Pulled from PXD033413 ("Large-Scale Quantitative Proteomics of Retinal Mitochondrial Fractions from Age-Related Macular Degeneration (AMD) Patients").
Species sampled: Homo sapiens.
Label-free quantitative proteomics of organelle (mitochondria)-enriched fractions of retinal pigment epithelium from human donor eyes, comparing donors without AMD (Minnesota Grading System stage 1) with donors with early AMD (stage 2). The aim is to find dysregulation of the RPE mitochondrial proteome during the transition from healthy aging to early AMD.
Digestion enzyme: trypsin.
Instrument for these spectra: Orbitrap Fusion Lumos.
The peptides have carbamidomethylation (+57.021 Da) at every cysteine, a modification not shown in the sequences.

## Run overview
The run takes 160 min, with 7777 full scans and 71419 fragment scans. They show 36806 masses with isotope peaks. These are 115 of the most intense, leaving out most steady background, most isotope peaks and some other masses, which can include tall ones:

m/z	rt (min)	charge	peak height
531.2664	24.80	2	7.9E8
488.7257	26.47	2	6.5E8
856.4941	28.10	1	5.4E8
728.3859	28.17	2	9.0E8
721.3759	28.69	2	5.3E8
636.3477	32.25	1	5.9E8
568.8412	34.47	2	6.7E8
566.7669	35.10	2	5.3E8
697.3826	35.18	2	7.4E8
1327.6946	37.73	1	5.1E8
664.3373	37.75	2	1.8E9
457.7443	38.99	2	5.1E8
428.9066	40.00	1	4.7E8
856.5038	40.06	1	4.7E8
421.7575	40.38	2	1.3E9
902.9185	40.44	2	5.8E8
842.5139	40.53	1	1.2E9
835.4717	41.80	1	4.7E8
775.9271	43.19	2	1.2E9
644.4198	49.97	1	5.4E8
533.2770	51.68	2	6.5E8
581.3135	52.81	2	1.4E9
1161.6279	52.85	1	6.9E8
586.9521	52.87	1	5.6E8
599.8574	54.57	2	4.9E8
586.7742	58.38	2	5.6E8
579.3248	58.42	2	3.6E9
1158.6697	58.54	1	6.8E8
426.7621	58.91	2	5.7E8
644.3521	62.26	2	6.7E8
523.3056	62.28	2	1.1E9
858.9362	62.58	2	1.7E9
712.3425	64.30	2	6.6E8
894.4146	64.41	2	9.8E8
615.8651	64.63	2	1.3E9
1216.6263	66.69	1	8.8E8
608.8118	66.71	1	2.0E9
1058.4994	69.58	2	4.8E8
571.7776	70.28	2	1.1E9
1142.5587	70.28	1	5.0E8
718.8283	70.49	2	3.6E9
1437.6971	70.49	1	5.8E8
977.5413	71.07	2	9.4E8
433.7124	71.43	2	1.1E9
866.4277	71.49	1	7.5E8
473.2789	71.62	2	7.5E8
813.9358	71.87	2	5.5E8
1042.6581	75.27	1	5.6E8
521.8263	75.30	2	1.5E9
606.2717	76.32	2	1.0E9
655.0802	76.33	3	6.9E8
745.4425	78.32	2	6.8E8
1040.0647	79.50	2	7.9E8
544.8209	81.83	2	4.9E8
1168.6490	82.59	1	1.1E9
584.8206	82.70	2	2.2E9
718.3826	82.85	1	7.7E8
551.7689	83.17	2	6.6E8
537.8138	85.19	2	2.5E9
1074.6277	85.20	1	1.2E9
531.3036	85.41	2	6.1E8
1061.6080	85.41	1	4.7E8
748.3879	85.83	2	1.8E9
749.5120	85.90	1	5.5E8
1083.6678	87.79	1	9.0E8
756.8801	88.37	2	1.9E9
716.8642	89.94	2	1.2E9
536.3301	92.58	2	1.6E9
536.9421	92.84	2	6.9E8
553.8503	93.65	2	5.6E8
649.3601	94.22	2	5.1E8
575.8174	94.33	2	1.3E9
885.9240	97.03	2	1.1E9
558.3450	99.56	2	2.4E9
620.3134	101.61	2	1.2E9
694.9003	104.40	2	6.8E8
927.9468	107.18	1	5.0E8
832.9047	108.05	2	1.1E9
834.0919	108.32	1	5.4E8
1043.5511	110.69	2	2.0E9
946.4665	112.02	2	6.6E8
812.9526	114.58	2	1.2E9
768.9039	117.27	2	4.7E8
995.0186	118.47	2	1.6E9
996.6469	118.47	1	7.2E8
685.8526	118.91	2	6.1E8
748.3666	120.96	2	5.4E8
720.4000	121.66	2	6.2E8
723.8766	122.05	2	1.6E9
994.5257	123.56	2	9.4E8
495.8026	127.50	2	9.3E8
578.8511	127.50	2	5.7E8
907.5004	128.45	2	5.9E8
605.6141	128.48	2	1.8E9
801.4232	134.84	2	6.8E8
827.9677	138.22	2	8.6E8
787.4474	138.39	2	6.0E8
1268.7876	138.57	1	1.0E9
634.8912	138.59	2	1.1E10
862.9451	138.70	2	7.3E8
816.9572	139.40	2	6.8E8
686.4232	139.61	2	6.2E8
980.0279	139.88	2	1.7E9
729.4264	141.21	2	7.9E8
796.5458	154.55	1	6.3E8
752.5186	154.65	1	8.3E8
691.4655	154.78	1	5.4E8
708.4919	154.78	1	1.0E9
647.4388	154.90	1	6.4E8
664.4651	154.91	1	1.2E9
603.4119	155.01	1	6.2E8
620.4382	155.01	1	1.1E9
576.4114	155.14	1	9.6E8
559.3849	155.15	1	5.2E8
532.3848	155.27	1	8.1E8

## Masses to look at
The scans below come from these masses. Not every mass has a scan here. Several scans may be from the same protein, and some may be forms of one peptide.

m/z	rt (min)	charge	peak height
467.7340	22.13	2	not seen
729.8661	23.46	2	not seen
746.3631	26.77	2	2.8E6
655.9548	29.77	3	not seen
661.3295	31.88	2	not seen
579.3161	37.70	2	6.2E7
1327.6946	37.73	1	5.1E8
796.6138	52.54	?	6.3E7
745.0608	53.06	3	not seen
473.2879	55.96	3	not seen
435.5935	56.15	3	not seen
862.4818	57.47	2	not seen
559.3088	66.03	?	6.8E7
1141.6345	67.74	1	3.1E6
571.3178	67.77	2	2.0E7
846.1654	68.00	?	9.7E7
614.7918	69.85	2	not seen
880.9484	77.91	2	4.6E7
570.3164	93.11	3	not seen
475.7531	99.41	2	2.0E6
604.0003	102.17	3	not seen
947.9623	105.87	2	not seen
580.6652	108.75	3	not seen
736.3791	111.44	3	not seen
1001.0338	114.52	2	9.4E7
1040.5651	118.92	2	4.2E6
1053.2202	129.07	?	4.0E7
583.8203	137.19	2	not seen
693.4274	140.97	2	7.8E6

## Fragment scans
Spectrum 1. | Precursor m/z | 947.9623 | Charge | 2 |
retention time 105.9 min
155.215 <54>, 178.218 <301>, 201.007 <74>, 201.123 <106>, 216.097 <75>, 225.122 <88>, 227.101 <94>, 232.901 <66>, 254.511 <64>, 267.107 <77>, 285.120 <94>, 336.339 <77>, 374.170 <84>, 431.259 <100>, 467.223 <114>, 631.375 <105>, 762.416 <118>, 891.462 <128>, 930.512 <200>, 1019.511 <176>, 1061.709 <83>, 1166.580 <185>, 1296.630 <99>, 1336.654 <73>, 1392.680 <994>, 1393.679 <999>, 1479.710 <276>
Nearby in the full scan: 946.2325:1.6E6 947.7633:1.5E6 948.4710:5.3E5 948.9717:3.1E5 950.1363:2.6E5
Sequence: LSNTSPEFQEMSLLE[Methyl]R, 65%; or LSNTSPEFQEMSLLER[Methyl], 20%
The fragments leave the site open.
Source protein: Phosphatidylinositol-3-phosphatase SAC1 (SACM1L, Q9NTJ5)
Interpreted peaks for the leading candidate: [(431.259, "y3"), (631.375, "y5"), (762.416, "y6"), (891.462, "y7"), (1019.511, "y8"), (1166.580, "y9"), (1392.680, "y11"), (1479.710, "y12"), (201.123, "b2"), (216.097, "internal NT"), (227.101, "internal PE"), (374.170, "internal PEF"), (1393.679, "y11 isotope")]

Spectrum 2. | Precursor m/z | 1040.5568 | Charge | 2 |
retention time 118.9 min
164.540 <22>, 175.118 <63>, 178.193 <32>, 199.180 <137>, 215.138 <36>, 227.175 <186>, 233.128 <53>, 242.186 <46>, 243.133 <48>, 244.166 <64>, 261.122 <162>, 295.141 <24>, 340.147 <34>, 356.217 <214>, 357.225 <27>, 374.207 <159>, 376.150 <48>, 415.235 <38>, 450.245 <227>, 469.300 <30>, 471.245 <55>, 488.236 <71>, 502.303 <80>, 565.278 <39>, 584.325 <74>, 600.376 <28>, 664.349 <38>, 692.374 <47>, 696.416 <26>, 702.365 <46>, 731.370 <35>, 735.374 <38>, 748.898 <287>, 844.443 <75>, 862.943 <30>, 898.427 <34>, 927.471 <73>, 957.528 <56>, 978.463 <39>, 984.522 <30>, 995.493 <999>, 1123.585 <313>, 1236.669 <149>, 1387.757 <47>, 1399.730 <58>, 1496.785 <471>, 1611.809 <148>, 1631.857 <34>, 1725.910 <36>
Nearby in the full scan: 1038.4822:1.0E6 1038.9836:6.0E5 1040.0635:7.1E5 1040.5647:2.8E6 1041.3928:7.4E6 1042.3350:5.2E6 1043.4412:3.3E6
Sequence: LLEIDPYLKPYAVDFQR, 99%
Source protein: 1,4-alpha-glucan-branching enzyme (GBE1, Q04446)
Interpreted peaks: [(175.118, "y1"), (450.245, "y3"), (565.278, "y4"), (735.374, "y6"), (898.427, "y7"), (995.493, "y8"), (1123.585, "y9"), (1236.669, "y10"), (1399.730, "y11"), (1496.785, "y12"), (748.898, "y12 2+"), (1611.809, "y13"), (862.943, "y14 2+"), (927.471, "y15 2+"), (227.175, "b2"), (356.217, "b3"), (469.300, "b4"), (584.325, "b5"), (844.443, "b7"), (957.528, "b8"), (978.463, "y8-NH3"), (199.180, "a2"), (215.138, "internal LE-CO"), (233.128, "internal PY-CO"), (242.186, "internal LK"), (243.133, "internal LE"), (261.122, "internal PY"), (374.207, "internal PYL"), (376.150, "internal DPY"), (471.245, "internal LEID"), (502.303, "internal PYLK")]

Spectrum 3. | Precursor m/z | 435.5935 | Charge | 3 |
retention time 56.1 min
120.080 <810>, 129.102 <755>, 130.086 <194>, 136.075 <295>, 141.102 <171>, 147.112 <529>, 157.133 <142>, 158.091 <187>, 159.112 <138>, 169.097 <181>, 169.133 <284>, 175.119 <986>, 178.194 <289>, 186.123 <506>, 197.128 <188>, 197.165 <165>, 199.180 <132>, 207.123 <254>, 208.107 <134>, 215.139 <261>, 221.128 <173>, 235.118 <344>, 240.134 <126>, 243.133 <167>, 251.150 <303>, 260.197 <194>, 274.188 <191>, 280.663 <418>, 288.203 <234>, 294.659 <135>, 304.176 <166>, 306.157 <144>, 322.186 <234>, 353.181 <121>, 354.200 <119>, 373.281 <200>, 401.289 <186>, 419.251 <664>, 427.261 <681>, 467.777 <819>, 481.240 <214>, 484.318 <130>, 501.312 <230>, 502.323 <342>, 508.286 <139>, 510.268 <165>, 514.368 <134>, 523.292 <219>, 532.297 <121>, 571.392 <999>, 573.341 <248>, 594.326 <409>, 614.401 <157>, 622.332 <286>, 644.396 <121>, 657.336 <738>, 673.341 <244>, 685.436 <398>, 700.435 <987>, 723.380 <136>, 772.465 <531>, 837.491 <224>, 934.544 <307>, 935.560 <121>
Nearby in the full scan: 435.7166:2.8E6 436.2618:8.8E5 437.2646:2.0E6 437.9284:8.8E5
Sequence: KLEPHEGLLLR, 99%
Source protein: Amino acid transporter heavy chain SLC3A2 (SLC3A2, P08195)
Interpreted peaks: [(175.119, "y1"), (288.203, "y2"), (401.289, "y3"), (514.368, "y4"), (571.392, "y5"), (700.435, "y6"), (837.491, "y7"), (419.251, "y7 2+"), (934.544, "y8"), (467.777, "y8 2+"), (532.297, "y9 2+"), (158.091, "y1-NH3"), (523.292, "y9-H2O 2+"), (354.200, "b3-NH3"), (294.659, "b5-NH3 2+")]

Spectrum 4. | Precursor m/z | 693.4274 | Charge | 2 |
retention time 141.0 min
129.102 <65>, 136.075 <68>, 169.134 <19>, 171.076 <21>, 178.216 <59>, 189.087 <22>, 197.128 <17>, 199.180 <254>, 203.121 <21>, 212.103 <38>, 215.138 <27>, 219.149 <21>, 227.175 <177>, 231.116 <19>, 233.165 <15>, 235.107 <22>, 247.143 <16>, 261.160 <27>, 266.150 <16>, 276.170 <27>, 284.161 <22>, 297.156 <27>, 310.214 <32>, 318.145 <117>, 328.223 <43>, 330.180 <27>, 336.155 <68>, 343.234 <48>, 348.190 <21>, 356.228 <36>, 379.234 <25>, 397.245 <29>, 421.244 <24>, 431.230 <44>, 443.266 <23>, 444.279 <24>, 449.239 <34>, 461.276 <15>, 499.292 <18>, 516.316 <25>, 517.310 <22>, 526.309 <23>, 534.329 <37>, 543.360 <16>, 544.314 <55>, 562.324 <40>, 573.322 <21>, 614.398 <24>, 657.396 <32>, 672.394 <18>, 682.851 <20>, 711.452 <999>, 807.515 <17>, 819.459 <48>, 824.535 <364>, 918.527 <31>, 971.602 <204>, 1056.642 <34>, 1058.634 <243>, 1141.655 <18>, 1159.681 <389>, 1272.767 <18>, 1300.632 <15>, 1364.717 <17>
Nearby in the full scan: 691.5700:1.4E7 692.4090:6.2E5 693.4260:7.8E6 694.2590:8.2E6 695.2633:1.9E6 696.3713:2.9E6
Sequence: LLTSFLPAQLLR[Methyl], 85%
Source protein: Amino acid transporter heavy chain SLC3A2 (SLC3A2, P08195)
Interpreted peaks: [(543.360, "y4"), (614.398, "y5"), (711.452, "y6"), (356.228, "y6 2+"), (824.535, "y7"), (971.602, "y8"), (1058.634, "y9"), (1159.681, "y10"), (1272.767, "y11"), (227.175, "b2"), (328.223, "b3"), (562.324, "b5"), (807.515, "y7-NH3"), (310.214, "b3-H2O"), (397.245, "b4-H2O"), (544.314, "b5-H2O"), (657.396, "b6-H2O"), (199.180, "a2"), (534.329, "a5"), (171.076, "internal TS-H2O"), (189.087, "internal TS"), (197.128, "internal LT-H2O"), (215.138, "internal LT"), (233.165, "internal FL-CO"), (235.107, "internal SF"), (261.160, "internal FL"), (297.156, "internal PAQ"), (318.145, "internal TSF-H2O"), (330.180, "internal SFL-H2O"), (336.155, "internal TSF"), (348.190, "internal SFL"), (449.239, "internal LTSF")]

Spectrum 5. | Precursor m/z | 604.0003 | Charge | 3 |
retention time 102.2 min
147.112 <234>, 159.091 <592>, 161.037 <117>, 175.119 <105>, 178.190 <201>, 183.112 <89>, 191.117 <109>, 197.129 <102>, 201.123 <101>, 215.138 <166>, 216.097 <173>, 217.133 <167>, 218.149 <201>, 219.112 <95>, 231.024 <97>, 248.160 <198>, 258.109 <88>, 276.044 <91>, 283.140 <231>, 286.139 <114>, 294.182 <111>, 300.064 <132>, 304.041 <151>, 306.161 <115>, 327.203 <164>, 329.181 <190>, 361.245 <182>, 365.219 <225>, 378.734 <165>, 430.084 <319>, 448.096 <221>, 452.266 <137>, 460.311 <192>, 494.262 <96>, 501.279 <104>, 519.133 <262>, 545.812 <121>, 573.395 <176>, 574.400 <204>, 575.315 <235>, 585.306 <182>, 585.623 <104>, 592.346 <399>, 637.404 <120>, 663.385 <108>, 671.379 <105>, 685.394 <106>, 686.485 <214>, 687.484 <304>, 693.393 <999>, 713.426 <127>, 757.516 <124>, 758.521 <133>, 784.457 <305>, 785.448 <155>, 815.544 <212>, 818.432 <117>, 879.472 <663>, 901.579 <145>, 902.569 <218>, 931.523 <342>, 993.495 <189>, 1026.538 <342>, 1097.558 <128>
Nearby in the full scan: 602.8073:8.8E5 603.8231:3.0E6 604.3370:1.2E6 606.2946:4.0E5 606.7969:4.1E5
Sequence: LKDKEVAFWTNLFAK, 99%
Source protein: Liver carboxylesterase 1 (CES1, P23141)
Interpreted peaks: [(147.112, "y1"), (218.149, "y2"), (365.219, "y3"), (183.112, "y3 2+"), (592.346, "y5"), (693.393, "y6"), (879.472, "y7"), (1026.538, "y8"), (713.426, "b6"), (784.457, "b7"), (931.523, "b8"), (201.123, "y2-NH3"), (575.315, "y5-NH3"), (329.181, "internal TNL"), (159.091, "imm(W)")]

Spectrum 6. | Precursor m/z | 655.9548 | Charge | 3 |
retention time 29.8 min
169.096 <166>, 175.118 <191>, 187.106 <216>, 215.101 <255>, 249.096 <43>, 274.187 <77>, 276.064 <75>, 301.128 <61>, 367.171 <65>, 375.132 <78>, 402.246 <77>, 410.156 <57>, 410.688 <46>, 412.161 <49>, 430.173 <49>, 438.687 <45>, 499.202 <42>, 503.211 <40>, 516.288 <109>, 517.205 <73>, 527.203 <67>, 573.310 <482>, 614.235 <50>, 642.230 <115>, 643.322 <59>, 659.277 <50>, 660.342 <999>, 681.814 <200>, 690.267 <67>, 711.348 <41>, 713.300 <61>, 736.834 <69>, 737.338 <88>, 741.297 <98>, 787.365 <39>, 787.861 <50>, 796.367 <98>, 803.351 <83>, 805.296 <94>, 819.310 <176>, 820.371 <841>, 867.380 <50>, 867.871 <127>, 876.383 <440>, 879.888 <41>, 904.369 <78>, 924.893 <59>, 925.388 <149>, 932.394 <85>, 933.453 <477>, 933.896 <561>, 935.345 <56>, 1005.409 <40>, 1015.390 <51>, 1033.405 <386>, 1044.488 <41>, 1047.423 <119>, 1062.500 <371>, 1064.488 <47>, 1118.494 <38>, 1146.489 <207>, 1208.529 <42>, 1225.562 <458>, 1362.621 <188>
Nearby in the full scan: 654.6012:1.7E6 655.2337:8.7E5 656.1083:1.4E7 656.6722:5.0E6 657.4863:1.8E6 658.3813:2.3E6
Sequence: VDCTQHYELCSGNQVR, 99%
Source protein: Thioredoxin domain-containing protein 5 (TXNDC5, Q8NBS9)
Interpreted peaks: [(175.118, "y1"), (274.187, "y2"), (402.246, "y3"), (516.288, "y4"), (573.310, "y5"), (660.342, "y6"), (820.371, "y7"), (410.688, "y7 2+"), (933.453, "y8"), (1062.500, "y9"), (1225.562, "y10"), (1362.621, "y11"), (681.814, "y11 2+"), (796.367, "y13 2+"), (876.383, "y14 2+"), (933.896, "y15 2+"), (215.101, "b2"), (375.132, "b3"), (741.297, "b6"), (904.369, "b7"), (1033.405, "b8"), (517.205, "b8 2+"), (1146.489, "b9"), (803.351, "y7-NH3"), (1044.488, "y9-H2O"), (1208.529, "y10-NH3"), (736.834, "y12-H2O 2+"), (787.365, "y13-H2O 2+"), (787.861, "y13-NH3 2+"), (867.380, "y14-H2O 2+"), (867.871, "y14-NH3 2+"), (924.893, "y15-H2O 2+"), (925.388, "y15-NH3 2+"), (1015.390, "b8-H2O"), (187.106, "a2"), (713.300, "a6"), (1005.409, "a8"), (1118.494, "a9"), (276.064, "internal DC"), (301.128, "internal HY"), (367.171, "internal TQH"), (412.161, "internal HYE-H2O"), (430.173, "internal HYE"), (527.203, "internal CTQH"), (737.338, "y12-H2O 2+ isotope")]

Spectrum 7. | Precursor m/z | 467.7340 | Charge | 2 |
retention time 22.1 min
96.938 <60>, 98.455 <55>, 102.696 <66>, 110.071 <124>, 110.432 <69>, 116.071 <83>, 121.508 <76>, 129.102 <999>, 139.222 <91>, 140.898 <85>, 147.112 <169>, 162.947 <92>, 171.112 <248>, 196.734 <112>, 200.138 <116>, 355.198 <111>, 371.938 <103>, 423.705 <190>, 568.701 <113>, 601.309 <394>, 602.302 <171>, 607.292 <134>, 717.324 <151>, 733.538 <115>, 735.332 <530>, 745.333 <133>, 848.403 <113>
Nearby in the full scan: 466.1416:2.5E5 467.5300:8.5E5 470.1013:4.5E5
Sequence: KADTWDAK, 95%
Source protein: E3 ubiquitin-protein ligase TRIP12 (TRIP12, Q14669)
Interpreted peaks: [(147.112, "y1"), (735.332, "y6"), (200.138, "b2"), (602.302, "b5"), (717.324, "b6"), (129.102, "y1-H2O")]

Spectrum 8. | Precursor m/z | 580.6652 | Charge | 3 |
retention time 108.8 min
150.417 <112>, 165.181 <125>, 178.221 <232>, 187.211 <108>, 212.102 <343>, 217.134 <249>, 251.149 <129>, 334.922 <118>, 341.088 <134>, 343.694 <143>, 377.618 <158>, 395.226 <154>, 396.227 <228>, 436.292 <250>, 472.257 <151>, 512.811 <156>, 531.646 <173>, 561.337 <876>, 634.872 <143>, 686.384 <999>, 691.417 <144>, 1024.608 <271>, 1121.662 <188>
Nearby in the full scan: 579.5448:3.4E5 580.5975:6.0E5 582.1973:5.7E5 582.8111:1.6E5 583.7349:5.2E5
Sequence: FPNLFPPLKPE[Methyl]TVAR, 30%; or FPNLFPPLKPETVAR[Methyl], 10%
The fragments leave the site open.
Source protein: Short-chain dehydrogenase/reductase 3 (DHRS3, O75911), if the peptide is right
Interpreted peaks for the leading candidate: [(686.384, "y6"), (343.694, "y6 2+"), (1024.608, "y9"), (512.811, "y9 2+"), (1121.662, "y10"), (561.337, "y10 2+"), (634.872, "y11 2+"), (691.417, "y12 2+"), (531.646, "y14 3+"), (472.257, "b4"), (217.134, "a2"), (212.102, "internal PN"), (436.292, "internal PPLK")]

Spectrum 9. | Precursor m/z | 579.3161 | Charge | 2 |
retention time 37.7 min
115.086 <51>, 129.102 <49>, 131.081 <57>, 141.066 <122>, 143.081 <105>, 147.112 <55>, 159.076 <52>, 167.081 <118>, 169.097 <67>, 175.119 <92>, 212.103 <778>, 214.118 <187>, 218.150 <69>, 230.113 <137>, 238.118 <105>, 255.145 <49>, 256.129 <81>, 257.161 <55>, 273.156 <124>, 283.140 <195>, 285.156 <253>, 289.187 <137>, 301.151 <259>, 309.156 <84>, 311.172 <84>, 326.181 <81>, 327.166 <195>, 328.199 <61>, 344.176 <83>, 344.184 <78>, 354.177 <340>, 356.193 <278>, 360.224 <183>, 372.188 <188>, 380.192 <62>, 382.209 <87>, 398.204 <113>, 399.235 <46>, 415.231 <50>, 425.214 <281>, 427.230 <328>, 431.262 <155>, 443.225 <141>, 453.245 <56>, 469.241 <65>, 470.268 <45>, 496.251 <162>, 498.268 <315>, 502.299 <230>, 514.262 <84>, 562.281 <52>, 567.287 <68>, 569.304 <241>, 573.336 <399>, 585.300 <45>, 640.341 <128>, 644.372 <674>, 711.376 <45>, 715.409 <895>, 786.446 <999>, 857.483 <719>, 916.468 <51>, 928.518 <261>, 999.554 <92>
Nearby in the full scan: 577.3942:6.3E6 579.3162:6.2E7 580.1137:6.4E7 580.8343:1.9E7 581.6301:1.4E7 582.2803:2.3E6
Sequence: AQTAPTKTSPR, 90%
Source protein: E3 ubiquitin-protein ligase TRIP12 (TRIP12, Q14669)
Interpreted peaks: [(175.119, "y1"), (786.446, "y7"), (857.483, "y8"), (301.151, "b3"), (372.188, "b4"), (469.241, "b5"), (255.145, "y2-NH3"), (443.225, "y4-NH3"), (283.140, "b3-H2O"), (354.177, "b4-H2O"), (273.156, "a3"), (398.204, "internal QTAP")]

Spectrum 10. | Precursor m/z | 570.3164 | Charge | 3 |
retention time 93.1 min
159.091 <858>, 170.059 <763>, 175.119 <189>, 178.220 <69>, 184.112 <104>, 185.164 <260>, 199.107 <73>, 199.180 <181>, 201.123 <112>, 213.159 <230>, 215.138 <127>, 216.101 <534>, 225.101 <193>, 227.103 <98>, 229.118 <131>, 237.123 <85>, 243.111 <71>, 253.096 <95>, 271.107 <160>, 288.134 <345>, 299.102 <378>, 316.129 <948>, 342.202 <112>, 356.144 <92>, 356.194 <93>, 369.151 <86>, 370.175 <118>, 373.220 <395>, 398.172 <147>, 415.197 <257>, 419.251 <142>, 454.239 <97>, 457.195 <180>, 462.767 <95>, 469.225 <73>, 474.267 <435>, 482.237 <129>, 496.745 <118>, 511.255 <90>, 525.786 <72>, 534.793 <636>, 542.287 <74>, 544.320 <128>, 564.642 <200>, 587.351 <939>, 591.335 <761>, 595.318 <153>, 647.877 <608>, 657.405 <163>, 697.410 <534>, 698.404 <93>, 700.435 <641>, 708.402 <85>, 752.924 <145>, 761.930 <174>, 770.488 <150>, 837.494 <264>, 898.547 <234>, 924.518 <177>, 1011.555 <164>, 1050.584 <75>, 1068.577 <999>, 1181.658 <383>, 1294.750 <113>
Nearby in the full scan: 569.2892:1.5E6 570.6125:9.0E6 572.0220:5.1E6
Sequence: WEVLIGSSHILTPTR, 99%
Source protein: Syntaxin-binding protein 2 (STXBP2, Q15833)
Interpreted peaks: [(175.119, "y1"), (373.220, "y3"), (474.267, "y4"), (587.351, "y5"), (700.435, "y6"), (837.494, "y7"), (419.251, "y7 2+"), (924.518, "y8"), (462.767, "y8 2+"), (1011.555, "y9"), (1068.577, "y10"), (534.793, "y10 2+"), (1181.658, "y11"), (591.335, "y11 2+"), (1294.750, "y12"), (647.877, "y12 2+"), (697.410, "y13 2+"), (761.930, "y14 2+"), (316.129, "b2"), (415.197, "b3"), (356.194, "y3-NH3"), (525.786, "y10-H2O 2+"), (752.924, "y14-H2O 2+"), (288.134, "a2"), (564.642, "precursor-NH3 3+"), (185.164, "internal VL-CO"), (199.107, "internal TP"), (201.123, "internal EV-CO"), (213.159, "internal VL"), (215.138, "internal LT"), (229.118, "internal EV"), (342.202, "internal EVL"), (369.151, "internal GSSH"), (159.091, "imm(W)")]

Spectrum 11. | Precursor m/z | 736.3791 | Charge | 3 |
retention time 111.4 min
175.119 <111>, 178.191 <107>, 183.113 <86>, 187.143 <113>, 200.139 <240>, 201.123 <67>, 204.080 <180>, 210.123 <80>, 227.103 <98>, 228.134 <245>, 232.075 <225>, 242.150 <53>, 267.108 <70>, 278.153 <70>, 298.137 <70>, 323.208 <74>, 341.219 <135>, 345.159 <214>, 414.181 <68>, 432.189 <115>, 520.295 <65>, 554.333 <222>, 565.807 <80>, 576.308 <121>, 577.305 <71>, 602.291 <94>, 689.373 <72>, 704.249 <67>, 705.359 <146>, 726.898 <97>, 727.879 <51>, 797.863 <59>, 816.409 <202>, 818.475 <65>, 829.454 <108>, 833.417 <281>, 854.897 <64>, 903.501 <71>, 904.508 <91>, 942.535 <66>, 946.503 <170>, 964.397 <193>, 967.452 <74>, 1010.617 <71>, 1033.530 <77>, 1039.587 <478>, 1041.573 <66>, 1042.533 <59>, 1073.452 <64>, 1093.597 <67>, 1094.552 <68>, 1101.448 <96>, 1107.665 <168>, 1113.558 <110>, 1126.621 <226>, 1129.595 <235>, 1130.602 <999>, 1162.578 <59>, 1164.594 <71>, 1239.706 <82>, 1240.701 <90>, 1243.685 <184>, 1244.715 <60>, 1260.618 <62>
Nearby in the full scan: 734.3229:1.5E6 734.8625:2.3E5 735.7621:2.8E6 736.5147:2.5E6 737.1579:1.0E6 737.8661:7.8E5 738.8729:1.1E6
Sequence: not identified

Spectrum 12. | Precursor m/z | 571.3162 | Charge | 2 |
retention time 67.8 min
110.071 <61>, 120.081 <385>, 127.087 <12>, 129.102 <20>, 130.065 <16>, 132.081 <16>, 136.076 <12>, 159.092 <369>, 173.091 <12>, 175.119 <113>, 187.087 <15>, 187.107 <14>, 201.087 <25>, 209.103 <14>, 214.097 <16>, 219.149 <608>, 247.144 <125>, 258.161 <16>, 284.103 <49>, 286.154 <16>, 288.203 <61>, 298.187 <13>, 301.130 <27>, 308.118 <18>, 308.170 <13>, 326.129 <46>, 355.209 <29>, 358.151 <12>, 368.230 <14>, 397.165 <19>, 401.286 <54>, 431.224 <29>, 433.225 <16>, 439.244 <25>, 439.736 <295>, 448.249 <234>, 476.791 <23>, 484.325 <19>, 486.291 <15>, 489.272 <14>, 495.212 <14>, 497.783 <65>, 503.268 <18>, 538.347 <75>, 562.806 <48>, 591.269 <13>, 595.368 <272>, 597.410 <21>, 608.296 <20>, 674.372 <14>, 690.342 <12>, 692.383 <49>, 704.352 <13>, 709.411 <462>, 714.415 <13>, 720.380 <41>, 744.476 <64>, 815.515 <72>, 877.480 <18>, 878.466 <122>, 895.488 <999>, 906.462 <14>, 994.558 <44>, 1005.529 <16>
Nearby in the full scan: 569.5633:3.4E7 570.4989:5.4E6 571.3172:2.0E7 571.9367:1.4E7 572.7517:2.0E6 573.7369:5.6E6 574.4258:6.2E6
Sequence: FVWNGHLLR, 99%
Source protein: Phosphatidylinositol-3-phosphatase SAC1 (SACM1L, Q9NTJ5)
Interpreted peaks: [(175.119, "y1"), (288.203, "y2"), (401.286, "y3"), (538.347, "y4"), (595.368, "y5"), (298.187, "y5 2+"), (709.411, "y6"), (355.209, "y6 2+"), (895.488, "y7"), (448.249, "y7 2+"), (994.558, "y8"), (497.783, "y8 2+"), (247.144, "b2"), (433.225, "b3"), (692.383, "y6-NH3"), (878.466, "y7-NH3"), (439.736, "y7-NH3 2+"), (489.272, "y8-NH3 2+"), (219.149, "a2"), (562.806, "precursor-NH3 2+"), (258.161, "internal VW-CO"), (286.154, "internal VW"), (301.130, "internal WN"), (308.170, "internal GHL"), (358.151, "internal WNG"), (495.212, "internal WNGH"), (110.071, "imm(H)"), (120.081, "imm(F)"), (159.092, "imm(W)")]

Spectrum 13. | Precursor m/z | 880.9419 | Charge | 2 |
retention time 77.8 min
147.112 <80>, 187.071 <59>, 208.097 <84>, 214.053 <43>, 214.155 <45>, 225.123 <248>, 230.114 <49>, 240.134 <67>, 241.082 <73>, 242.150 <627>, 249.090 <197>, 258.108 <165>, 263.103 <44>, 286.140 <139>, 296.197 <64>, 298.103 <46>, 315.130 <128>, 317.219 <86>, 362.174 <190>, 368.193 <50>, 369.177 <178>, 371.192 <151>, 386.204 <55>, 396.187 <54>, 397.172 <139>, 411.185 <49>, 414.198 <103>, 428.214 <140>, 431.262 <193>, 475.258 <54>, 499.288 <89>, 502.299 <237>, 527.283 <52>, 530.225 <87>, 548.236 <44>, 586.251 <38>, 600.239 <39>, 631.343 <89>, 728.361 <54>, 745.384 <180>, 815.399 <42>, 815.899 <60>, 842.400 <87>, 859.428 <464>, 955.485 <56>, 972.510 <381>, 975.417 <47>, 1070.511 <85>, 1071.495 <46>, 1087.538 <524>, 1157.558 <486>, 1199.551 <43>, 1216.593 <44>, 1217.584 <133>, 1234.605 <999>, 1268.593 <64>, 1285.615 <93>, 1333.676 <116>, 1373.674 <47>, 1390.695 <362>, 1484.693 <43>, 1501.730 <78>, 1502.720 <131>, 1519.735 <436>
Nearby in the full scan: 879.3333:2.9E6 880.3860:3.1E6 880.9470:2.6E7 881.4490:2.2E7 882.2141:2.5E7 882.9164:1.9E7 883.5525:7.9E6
Sequence: IQEGVFDINNEANGIK, 99%
Source protein: Ras-related protein Rab-2A (RAB2A, P61019)
Interpreted peaks: [(147.112, "y1"), (317.219, "y3"), (431.262, "y4"), (502.299, "y5"), (631.343, "y6"), (745.384, "y7"), (859.428, "y8"), (972.510, "y9"), (1087.538, "y10"), (1234.605, "y11"), (1333.676, "y12"), (1390.695, "y13"), (1519.735, "y14"), (242.150, "b2"), (371.192, "b3"), (428.214, "b4"), (527.283, "b5"), (728.361, "y7-NH3"), (842.400, "y8-NH3"), (955.485, "y9-NH3"), (1070.511, "y10-NH3"), (1216.593, "y11-H2O"), (1217.584, "y11-NH3"), (1373.674, "y13-NH3"), (1501.730, "y14-H2O"), (1502.720, "y14-NH3"), (815.399, "y15-H2O 2+"), (225.123, "b2-NH3"), (411.185, "b4-NH3"), (214.155, "a2"), (499.288, "a5"), (187.071, "internal EG"), (230.114, "internal QE-CO"), (258.108, "internal QE"), (263.103, "internal FD"), (286.140, "internal EGV"), (315.130, "internal QEG"), (414.198, "internal QEGV"), (475.258, "internal VFDI"), (815.899, "y15-H2O 2+ isotope")]

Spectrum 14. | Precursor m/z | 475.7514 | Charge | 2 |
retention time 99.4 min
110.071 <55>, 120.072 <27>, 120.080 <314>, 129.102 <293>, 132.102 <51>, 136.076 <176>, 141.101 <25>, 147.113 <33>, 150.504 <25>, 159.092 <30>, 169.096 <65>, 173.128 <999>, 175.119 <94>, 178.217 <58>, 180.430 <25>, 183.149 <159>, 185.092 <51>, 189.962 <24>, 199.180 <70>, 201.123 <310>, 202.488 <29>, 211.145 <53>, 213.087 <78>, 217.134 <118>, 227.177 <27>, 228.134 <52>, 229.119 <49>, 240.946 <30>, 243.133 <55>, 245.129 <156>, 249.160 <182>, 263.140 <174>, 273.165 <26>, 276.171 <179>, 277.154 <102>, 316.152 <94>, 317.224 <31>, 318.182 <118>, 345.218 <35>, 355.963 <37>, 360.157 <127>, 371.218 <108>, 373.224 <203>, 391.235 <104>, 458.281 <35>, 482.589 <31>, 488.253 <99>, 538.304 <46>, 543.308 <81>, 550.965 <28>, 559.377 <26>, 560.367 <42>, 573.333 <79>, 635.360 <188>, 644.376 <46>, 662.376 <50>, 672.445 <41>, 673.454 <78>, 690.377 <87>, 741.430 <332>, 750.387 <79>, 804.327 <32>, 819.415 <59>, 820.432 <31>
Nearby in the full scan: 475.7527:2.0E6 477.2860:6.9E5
Sequence: VTDLSM[Oxidation]LR, 80%
Source protein: XK-related protein 9 (XKR9, Q5GH70), if the peptide is right
Interpreted peaks: [(175.119, "y1"), (635.360, "y5"), (318.182, "y5 2+"), (750.387, "y6"), (201.123, "b2"), (316.152, "b3"), (173.128, "a2")]

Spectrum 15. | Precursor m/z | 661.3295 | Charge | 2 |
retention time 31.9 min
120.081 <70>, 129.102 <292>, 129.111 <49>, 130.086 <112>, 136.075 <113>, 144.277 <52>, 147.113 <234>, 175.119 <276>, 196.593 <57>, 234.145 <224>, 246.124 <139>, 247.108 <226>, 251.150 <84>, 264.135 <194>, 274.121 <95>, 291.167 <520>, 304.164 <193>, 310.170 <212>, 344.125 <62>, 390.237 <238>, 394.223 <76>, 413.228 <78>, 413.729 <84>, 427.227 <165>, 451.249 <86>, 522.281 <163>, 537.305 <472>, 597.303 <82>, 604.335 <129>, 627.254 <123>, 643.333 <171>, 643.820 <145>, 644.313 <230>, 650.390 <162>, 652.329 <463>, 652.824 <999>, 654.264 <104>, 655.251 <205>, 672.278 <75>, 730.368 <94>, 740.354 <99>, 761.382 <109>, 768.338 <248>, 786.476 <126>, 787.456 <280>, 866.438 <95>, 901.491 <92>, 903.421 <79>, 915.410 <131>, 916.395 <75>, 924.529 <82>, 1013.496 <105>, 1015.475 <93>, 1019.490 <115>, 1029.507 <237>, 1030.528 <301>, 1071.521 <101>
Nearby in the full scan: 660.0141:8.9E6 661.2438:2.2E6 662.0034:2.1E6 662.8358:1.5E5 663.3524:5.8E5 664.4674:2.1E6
Sequence: QYENHIFVGSK, 99%
Source protein: Large ribosomal subunit protein mL65 (MRPS30, Q9NP92)
Interpreted peaks: [(147.113, "y1"), (234.145, "y2"), (291.167, "y3"), (390.237, "y4"), (537.305, "y5"), (650.390, "y6"), (787.456, "y7"), (394.223, "y7 2+"), (901.491, "y8"), (451.249, "y8 2+"), (1030.528, "y9"), (597.303, "y10 2+"), (672.278, "b5"), (129.102, "y1-H2O"), (130.086, "y1-NH3"), (274.121, "b2-H2O"), (654.264, "b5-H2O"), (655.251, "b5-NH3"), (768.338, "b6-NH3"), (915.410, "b7-NH3"), (1013.496, "b8-H2O"), (264.135, "a2"), (652.329, "precursor-H2O 2+"), (652.824, "precursor-NH3 2+"), (251.150, "internal HI"), (304.164, "internal FVG"), (120.081, "imm(F)"), (136.075, "imm(Y)")]

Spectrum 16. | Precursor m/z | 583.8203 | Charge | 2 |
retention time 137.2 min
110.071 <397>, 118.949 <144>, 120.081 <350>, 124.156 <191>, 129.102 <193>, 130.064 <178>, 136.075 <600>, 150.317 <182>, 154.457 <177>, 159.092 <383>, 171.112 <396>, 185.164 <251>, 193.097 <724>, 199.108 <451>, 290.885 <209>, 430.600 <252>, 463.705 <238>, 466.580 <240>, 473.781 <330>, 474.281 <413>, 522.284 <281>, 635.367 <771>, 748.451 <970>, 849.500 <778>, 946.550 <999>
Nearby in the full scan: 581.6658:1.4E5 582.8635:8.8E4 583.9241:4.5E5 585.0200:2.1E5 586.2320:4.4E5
Sequence: GYPTLLWFR[Methyl], 85%
Source protein: Thioredoxin domain-containing protein 5 (TXNDC5, Q8NBS9)
Interpreted peaks: [(522.284, "y3"), (635.367, "y4"), (748.451, "y5"), (849.500, "y6"), (946.550, "y7"), (473.781, "y7 2+"), (193.097, "a2"), (171.112, "internal PT-CO"), (199.108, "internal PT"), (120.081, "imm(F)"), (136.075, "imm(Y)"), (159.092, "imm(W)")]

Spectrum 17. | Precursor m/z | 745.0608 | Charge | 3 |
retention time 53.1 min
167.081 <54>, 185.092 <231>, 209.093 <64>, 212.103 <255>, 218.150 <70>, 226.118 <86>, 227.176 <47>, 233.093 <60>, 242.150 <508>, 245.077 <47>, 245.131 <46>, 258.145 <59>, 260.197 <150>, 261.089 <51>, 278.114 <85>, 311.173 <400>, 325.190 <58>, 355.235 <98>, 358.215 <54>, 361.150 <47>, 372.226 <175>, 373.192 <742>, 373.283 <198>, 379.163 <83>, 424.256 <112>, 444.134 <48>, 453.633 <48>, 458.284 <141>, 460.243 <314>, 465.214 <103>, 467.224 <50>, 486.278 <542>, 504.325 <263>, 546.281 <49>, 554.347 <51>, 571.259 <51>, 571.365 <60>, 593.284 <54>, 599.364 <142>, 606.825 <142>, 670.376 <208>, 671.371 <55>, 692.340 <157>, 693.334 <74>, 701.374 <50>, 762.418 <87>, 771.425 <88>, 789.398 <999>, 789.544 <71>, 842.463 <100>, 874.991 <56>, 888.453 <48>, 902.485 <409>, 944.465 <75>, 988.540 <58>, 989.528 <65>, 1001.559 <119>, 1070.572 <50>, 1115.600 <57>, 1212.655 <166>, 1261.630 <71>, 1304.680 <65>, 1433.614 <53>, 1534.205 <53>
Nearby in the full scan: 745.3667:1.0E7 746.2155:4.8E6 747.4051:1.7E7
Sequence: QPSTAPQPVKEDIATPLPSEK, 90%
Source protein: Bridge-like lipid transfer protein family member 1 (BLTP1, Q2LD37)
Interpreted peaks: [(460.243, "y4"), (670.376, "y6"), (771.425, "y7"), (842.463, "y8"), (1070.572, "y10"), (762.418, "y14 2+"), (226.118, "b2"), (258.145, "y2-H2O"), (209.093, "b2-NH3"), (467.224, "b5-H2O"), (692.340, "b7-H2O"), (789.398, "b8-H2O"), (888.453, "b9-H2O")]

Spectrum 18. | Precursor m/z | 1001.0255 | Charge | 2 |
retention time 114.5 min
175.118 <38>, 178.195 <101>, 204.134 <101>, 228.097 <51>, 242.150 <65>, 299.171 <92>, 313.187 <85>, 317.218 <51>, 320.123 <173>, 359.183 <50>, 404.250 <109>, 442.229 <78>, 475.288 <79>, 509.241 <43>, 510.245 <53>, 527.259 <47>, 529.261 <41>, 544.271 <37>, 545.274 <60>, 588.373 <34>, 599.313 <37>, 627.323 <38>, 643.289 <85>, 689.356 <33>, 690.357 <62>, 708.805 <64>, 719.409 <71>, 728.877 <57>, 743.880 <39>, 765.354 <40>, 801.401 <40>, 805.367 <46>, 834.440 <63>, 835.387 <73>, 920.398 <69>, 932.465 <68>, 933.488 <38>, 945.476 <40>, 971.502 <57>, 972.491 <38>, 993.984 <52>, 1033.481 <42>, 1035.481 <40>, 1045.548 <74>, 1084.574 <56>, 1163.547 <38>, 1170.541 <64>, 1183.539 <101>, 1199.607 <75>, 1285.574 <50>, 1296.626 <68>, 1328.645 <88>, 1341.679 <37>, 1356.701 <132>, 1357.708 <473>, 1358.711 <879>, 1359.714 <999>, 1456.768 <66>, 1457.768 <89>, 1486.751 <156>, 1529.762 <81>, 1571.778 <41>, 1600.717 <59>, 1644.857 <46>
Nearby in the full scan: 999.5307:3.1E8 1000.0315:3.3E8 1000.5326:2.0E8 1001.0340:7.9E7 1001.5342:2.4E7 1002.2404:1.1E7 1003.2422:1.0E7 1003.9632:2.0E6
Sequence: QLNSTVSSLHSRVDSLEK with an M+1 precursor, 35%
Source protein: RUN and FYVE domain-containing protein 2 (RUFY2, Q8WXA3), if the peptide is right
Interpreted peaks: [(690.357, "y6"), (933.488, "y8"), (1357.708, "y12"), (1456.768, "y13"), (728.877, "y13 2+"), (1644.857, "y15"), (242.150, "b2"), (544.271, "b5"), (527.259, "y9-NH3 2+"), (627.323, "y11-NH3 2+"), (545.274, "b5 isotope"), (1358.711, "y12 isotope"), (1359.714, "y12 2nd isotope"), (1457.768, "y13 isotope")]

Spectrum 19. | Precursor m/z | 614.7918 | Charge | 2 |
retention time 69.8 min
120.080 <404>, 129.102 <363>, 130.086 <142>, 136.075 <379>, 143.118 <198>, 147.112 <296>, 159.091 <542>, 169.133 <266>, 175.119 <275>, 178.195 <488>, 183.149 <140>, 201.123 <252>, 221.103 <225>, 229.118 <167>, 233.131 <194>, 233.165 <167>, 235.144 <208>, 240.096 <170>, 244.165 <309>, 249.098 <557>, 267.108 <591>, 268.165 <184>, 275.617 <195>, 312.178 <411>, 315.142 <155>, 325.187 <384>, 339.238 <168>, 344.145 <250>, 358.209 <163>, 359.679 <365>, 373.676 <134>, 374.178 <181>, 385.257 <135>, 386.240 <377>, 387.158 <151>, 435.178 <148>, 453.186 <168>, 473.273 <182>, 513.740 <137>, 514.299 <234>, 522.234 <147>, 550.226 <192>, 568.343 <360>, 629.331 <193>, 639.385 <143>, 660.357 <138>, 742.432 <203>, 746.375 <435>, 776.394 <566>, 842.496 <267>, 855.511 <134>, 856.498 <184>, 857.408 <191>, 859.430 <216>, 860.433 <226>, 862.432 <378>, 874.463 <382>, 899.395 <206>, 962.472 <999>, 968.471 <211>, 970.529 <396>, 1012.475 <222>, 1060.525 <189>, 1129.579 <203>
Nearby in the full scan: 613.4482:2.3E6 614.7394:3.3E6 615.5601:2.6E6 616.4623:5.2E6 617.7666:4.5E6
Sequence: EHWFDELPR, 99%
Source protein: Two pore channel protein 1 (TPCN1, Q9ULQ1)
Interpreted peaks: [(175.119, "y1"), (385.257, "y3"), (514.299, "y4"), (629.331, "y5"), (776.394, "y6"), (962.472, "y7"), (267.108, "b2"), (453.186, "b3"), (249.098, "b2-H2O"), (435.178, "b3-H2O"), (120.080, "imm(F)"), (159.091, "imm(W)")]

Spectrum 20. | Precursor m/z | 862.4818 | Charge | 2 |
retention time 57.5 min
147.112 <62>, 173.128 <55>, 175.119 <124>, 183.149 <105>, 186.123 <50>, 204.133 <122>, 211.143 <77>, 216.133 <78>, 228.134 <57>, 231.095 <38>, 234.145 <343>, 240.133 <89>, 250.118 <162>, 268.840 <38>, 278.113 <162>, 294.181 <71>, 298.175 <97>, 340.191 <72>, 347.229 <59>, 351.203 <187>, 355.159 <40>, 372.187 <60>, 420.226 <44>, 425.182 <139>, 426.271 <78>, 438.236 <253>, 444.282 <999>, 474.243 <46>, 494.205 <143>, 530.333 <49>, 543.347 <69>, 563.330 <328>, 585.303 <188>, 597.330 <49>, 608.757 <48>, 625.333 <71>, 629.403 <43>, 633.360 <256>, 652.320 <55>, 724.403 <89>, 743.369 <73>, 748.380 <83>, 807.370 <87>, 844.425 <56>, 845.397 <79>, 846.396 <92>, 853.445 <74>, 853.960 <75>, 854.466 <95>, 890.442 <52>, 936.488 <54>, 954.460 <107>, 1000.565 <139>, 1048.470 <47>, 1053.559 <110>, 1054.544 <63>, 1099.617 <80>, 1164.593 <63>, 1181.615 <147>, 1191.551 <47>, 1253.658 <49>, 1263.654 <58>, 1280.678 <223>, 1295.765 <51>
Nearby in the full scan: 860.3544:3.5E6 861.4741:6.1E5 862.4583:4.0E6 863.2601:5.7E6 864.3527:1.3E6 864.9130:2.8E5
Sequence: KENGPVVETVQVPLSK, 99%
Source protein: Polyribonucleotide nucleotidyltransferase 1, mitochondrial (PNPT1, Q8TCS8)
Interpreted peaks: [(147.112, "y1"), (234.145, "y2"), (347.229, "y3"), (444.282, "y4"), (543.347, "y5"), (1000.565, "y9"), (1099.617, "y10"), (1295.765, "y12"), (372.187, "b3"), (625.333, "b6"), (724.403, "b7"), (853.445, "b8"), (1053.559, "b10"), (1181.615, "b11"), (1280.678, "b12"), (216.133, "y2-H2O"), (426.271, "y4-H2O"), (240.133, "b2-H2O"), (355.159, "b3-NH3"), (936.488, "b9-H2O"), (1164.593, "b11-NH3"), (1263.654, "b12-NH3"), (597.330, "a6"), (853.960, "precursor-NH3 2+"), (183.149, "internal PL-CO"), (211.143, "internal PL"), (228.134, "internal VQ"), (298.175, "internal PLS"), (854.466, "precursor-NH3 2+ isotope")]

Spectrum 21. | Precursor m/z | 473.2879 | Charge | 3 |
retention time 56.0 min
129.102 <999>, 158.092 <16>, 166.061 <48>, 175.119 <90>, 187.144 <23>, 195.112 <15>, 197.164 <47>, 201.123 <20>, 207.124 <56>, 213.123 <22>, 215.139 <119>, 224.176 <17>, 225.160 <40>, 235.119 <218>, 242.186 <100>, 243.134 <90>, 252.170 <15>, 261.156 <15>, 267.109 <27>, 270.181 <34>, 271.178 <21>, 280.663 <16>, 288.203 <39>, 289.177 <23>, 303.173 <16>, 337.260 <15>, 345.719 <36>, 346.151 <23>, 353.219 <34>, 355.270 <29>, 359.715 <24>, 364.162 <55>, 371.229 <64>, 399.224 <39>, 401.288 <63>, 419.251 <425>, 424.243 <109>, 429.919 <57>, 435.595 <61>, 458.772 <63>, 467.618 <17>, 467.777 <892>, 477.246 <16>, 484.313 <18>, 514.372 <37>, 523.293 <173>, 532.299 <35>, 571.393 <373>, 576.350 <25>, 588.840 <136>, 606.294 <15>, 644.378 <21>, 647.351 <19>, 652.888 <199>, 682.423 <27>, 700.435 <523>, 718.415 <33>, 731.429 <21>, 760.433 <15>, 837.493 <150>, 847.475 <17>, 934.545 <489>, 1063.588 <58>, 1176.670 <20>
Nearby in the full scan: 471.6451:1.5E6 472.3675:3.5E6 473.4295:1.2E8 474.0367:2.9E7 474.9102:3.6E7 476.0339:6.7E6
Compared with scan 3, this peptide measures about 113.08 Da heavier. Recurring here: scan 3's y4, y5, y6, y7, y7 2+, y8, y8 2+ and y9 2+.
Sequence: LKLEPHEGLLLR, 99%
Source protein: Amino acid transporter heavy chain SLC3A2 (SLC3A2, P08195)
Interpreted peaks: [(175.119, "y1"), (288.203, "y2"), (401.288, "y3"), (514.372, "y4"), (571.393, "y5"), (700.435, "y6"), (837.493, "y7"), (419.251, "y7 2+"), (934.545, "y8"), (467.777, "y8 2+"), (1063.588, "y9"), (532.299, "y9 2+"), (1176.670, "y10"), (588.840, "y10 2+"), (652.888, "y11 2+"), (435.595, "y11 3+"), (242.186, "b2"), (355.270, "b3"), (484.313, "b4"), (359.715, "b6 2+"), (847.475, "b7"), (158.092, "y1-NH3"), (271.178, "y2-NH3"), (682.423, "y6-H2O"), (458.772, "y8-H2O 2+"), (523.293, "y9-H2O 2+"), (644.378, "y11-NH3 2+"), (224.176, "b2-H2O"), (225.160, "b2-NH3"), (337.260, "b3-H2O"), (467.618, "precursor-NH3 3+"), (207.124, "internal PH-CO"), (215.139, "internal LE-CO"), (235.119, "internal PH"), (243.134, "internal LE"), (267.109, "internal HE"), (346.151, "internal EPH-H2O"), (353.219, "internal KLE-H2O"), (364.162, "internal EPH"), (371.229, "internal KLE"), (477.246, "internal LEPH"), (647.351, "internal PHEGLL")]

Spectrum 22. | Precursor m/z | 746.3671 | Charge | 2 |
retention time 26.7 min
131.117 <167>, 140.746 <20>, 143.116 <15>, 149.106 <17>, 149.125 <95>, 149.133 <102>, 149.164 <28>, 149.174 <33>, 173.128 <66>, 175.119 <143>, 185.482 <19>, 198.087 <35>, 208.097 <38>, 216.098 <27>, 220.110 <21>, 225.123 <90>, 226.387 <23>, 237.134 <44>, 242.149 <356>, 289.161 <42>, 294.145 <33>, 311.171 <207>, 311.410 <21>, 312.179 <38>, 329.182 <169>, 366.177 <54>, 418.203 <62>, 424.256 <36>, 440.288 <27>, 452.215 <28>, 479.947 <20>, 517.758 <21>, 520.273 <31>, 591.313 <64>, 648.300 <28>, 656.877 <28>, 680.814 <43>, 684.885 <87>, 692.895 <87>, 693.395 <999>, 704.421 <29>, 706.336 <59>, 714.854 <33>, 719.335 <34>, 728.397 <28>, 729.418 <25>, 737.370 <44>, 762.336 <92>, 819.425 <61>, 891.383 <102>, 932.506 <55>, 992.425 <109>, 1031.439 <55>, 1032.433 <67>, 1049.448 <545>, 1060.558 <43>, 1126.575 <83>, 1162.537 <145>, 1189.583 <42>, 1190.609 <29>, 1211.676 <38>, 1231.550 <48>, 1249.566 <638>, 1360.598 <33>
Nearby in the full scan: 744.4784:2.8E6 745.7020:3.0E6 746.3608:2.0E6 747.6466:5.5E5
Sequence: SSQEQLLDAAHHR, 90%
Source protein: Bridge-like lipid transfer protein family member 1 (BLTP1, Q2LD37)
Interpreted peaks: [(175.119, "y1"), (312.179, "y2"), (520.273, "y4"), (591.313, "y5"), (706.336, "y6"), (819.425, "y7"), (932.506, "y8"), (1060.558, "y9"), (1189.583, "y10"), (1162.537, "b11-H2O"), (737.370, "precursor-H2O 2+")]

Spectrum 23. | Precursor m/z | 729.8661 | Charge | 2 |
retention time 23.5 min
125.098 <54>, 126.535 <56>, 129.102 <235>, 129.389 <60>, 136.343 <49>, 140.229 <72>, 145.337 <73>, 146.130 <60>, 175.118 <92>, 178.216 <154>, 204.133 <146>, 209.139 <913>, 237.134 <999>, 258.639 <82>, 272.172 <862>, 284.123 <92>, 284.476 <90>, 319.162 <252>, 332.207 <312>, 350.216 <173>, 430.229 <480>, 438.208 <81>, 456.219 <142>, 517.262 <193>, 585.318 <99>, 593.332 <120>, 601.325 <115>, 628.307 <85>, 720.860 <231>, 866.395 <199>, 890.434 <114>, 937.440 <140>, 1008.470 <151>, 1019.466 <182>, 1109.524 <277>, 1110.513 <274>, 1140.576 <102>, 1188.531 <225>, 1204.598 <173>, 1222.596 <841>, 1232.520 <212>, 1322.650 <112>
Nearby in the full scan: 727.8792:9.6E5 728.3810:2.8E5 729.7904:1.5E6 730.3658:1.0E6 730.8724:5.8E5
Sequence: HVLTAAHCIHDGK, 99%
Source protein: Serine protease 23 (PRSS23, O95084)
Interpreted peaks: [(204.133, "y2"), (319.162, "y3"), (456.219, "y4"), (866.395, "y7"), (937.440, "y8"), (1008.470, "y9"), (1109.524, "y10"), (1222.596, "y11"), (237.134, "b2"), (350.216, "b3"), (593.332, "b6"), (890.434, "b8"), (1140.576, "b10"), (628.307, "b11 2+"), (129.102, "y1-H2O"), (438.208, "y4-H2O"), (1204.598, "y11-H2O"), (332.207, "b3-H2O"), (209.139, "a2"), (720.860, "precursor-H2O 2+")]

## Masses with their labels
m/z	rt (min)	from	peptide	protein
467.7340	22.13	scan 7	KADTWDAK	TRIP12
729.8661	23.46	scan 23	HVLTAAHCIHDGK	PRSS23
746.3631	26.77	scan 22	SSQEQLLDAAHHR	BLTP1
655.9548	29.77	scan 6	VDCTQHYELCSGNQVR	TXNDC5
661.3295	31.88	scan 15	QYENHIFVGSK	MRPS30
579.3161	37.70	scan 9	AQTAPTKTSPR	TRIP12
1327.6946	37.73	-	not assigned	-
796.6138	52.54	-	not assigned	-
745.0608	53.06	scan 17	QPSTAPQPVKEDIATPLPSEK	BLTP1
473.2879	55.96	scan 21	LKLEPHEGLLLR	SLC3A2
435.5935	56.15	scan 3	KLEPHEGLLLR	SLC3A2
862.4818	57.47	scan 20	KENGPVVETVQVPLSK	PNPT1
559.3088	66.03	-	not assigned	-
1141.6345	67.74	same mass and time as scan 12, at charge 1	FVWNGHLLR	SACM1L
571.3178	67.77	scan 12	FVWNGHLLR	SACM1L
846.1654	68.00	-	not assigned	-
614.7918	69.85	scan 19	EHWFDELPR	TPCN1
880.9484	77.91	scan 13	IQEGVFDINNEANGIK	RAB2A
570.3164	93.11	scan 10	WEVLIGSSHILTPTR	STXBP2
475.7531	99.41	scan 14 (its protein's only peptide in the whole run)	VTDLSM[Oxidation]LR (uncertain)	XKR9, if the peptide is right (rests on one peptide)
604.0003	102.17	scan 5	LKDKEVAFWTNLFAK	CES1
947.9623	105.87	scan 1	LSNTSPEFQEMSLLE[Methyl]R (site uncertain)	SACM1L
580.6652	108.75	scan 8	FPNLFPPLKPE[Methyl]TVAR (only a guess)	DHRS3, if the peptide is right
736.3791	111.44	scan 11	not assigned	-
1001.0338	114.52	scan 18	QLNSTVSSLHSRVDSLEK with an M+1 precursor (only a guess)	RUFY2, if the peptide is right
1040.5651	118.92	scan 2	LLEIDPYLKPYAVDFQR	GBE1
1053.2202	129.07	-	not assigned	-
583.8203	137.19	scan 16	GYPTLLWFR[Methyl]	TXNDC5
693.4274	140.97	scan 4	LLTSFLPAQLLR[Methyl]	SLC3A2

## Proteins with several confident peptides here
- Scans 1 and 12: 2 peptides of Phosphatidylinositol-3-phosphatase SAC1 (SACM1L, Q9NTJ5). These scans cover residues 146-161 and 166-174 of its 587 residues.
- Scans 3, 4 and 21: 3 peptides of Amino acid transporter heavy chain SLC3A2 (SLC3A2, P08195). These scans cover residues 440-451 and 614-625 of its 630 residues.
- Scans 6 and 16: 2 peptides of Thioredoxin domain-containing protein 5 (TXNDC5, Q8NBS9). These scans cover residues 245-269 of its 432 residues.
- Scans 7 and 9: 2 peptides of E3 ubiquitin-protein ligase TRIP12 (TRIP12, Q14669). These scans cover residues 1419-1429 and 1870-1877 of its 1992 residues.
- Scans 17 and 22: 2 peptides of Bridge-like lipid transfer protein family member 1 (BLTP1, Q2LD37). These scans cover residues 2929-2949 and 4612-4624 of its 5005 residues.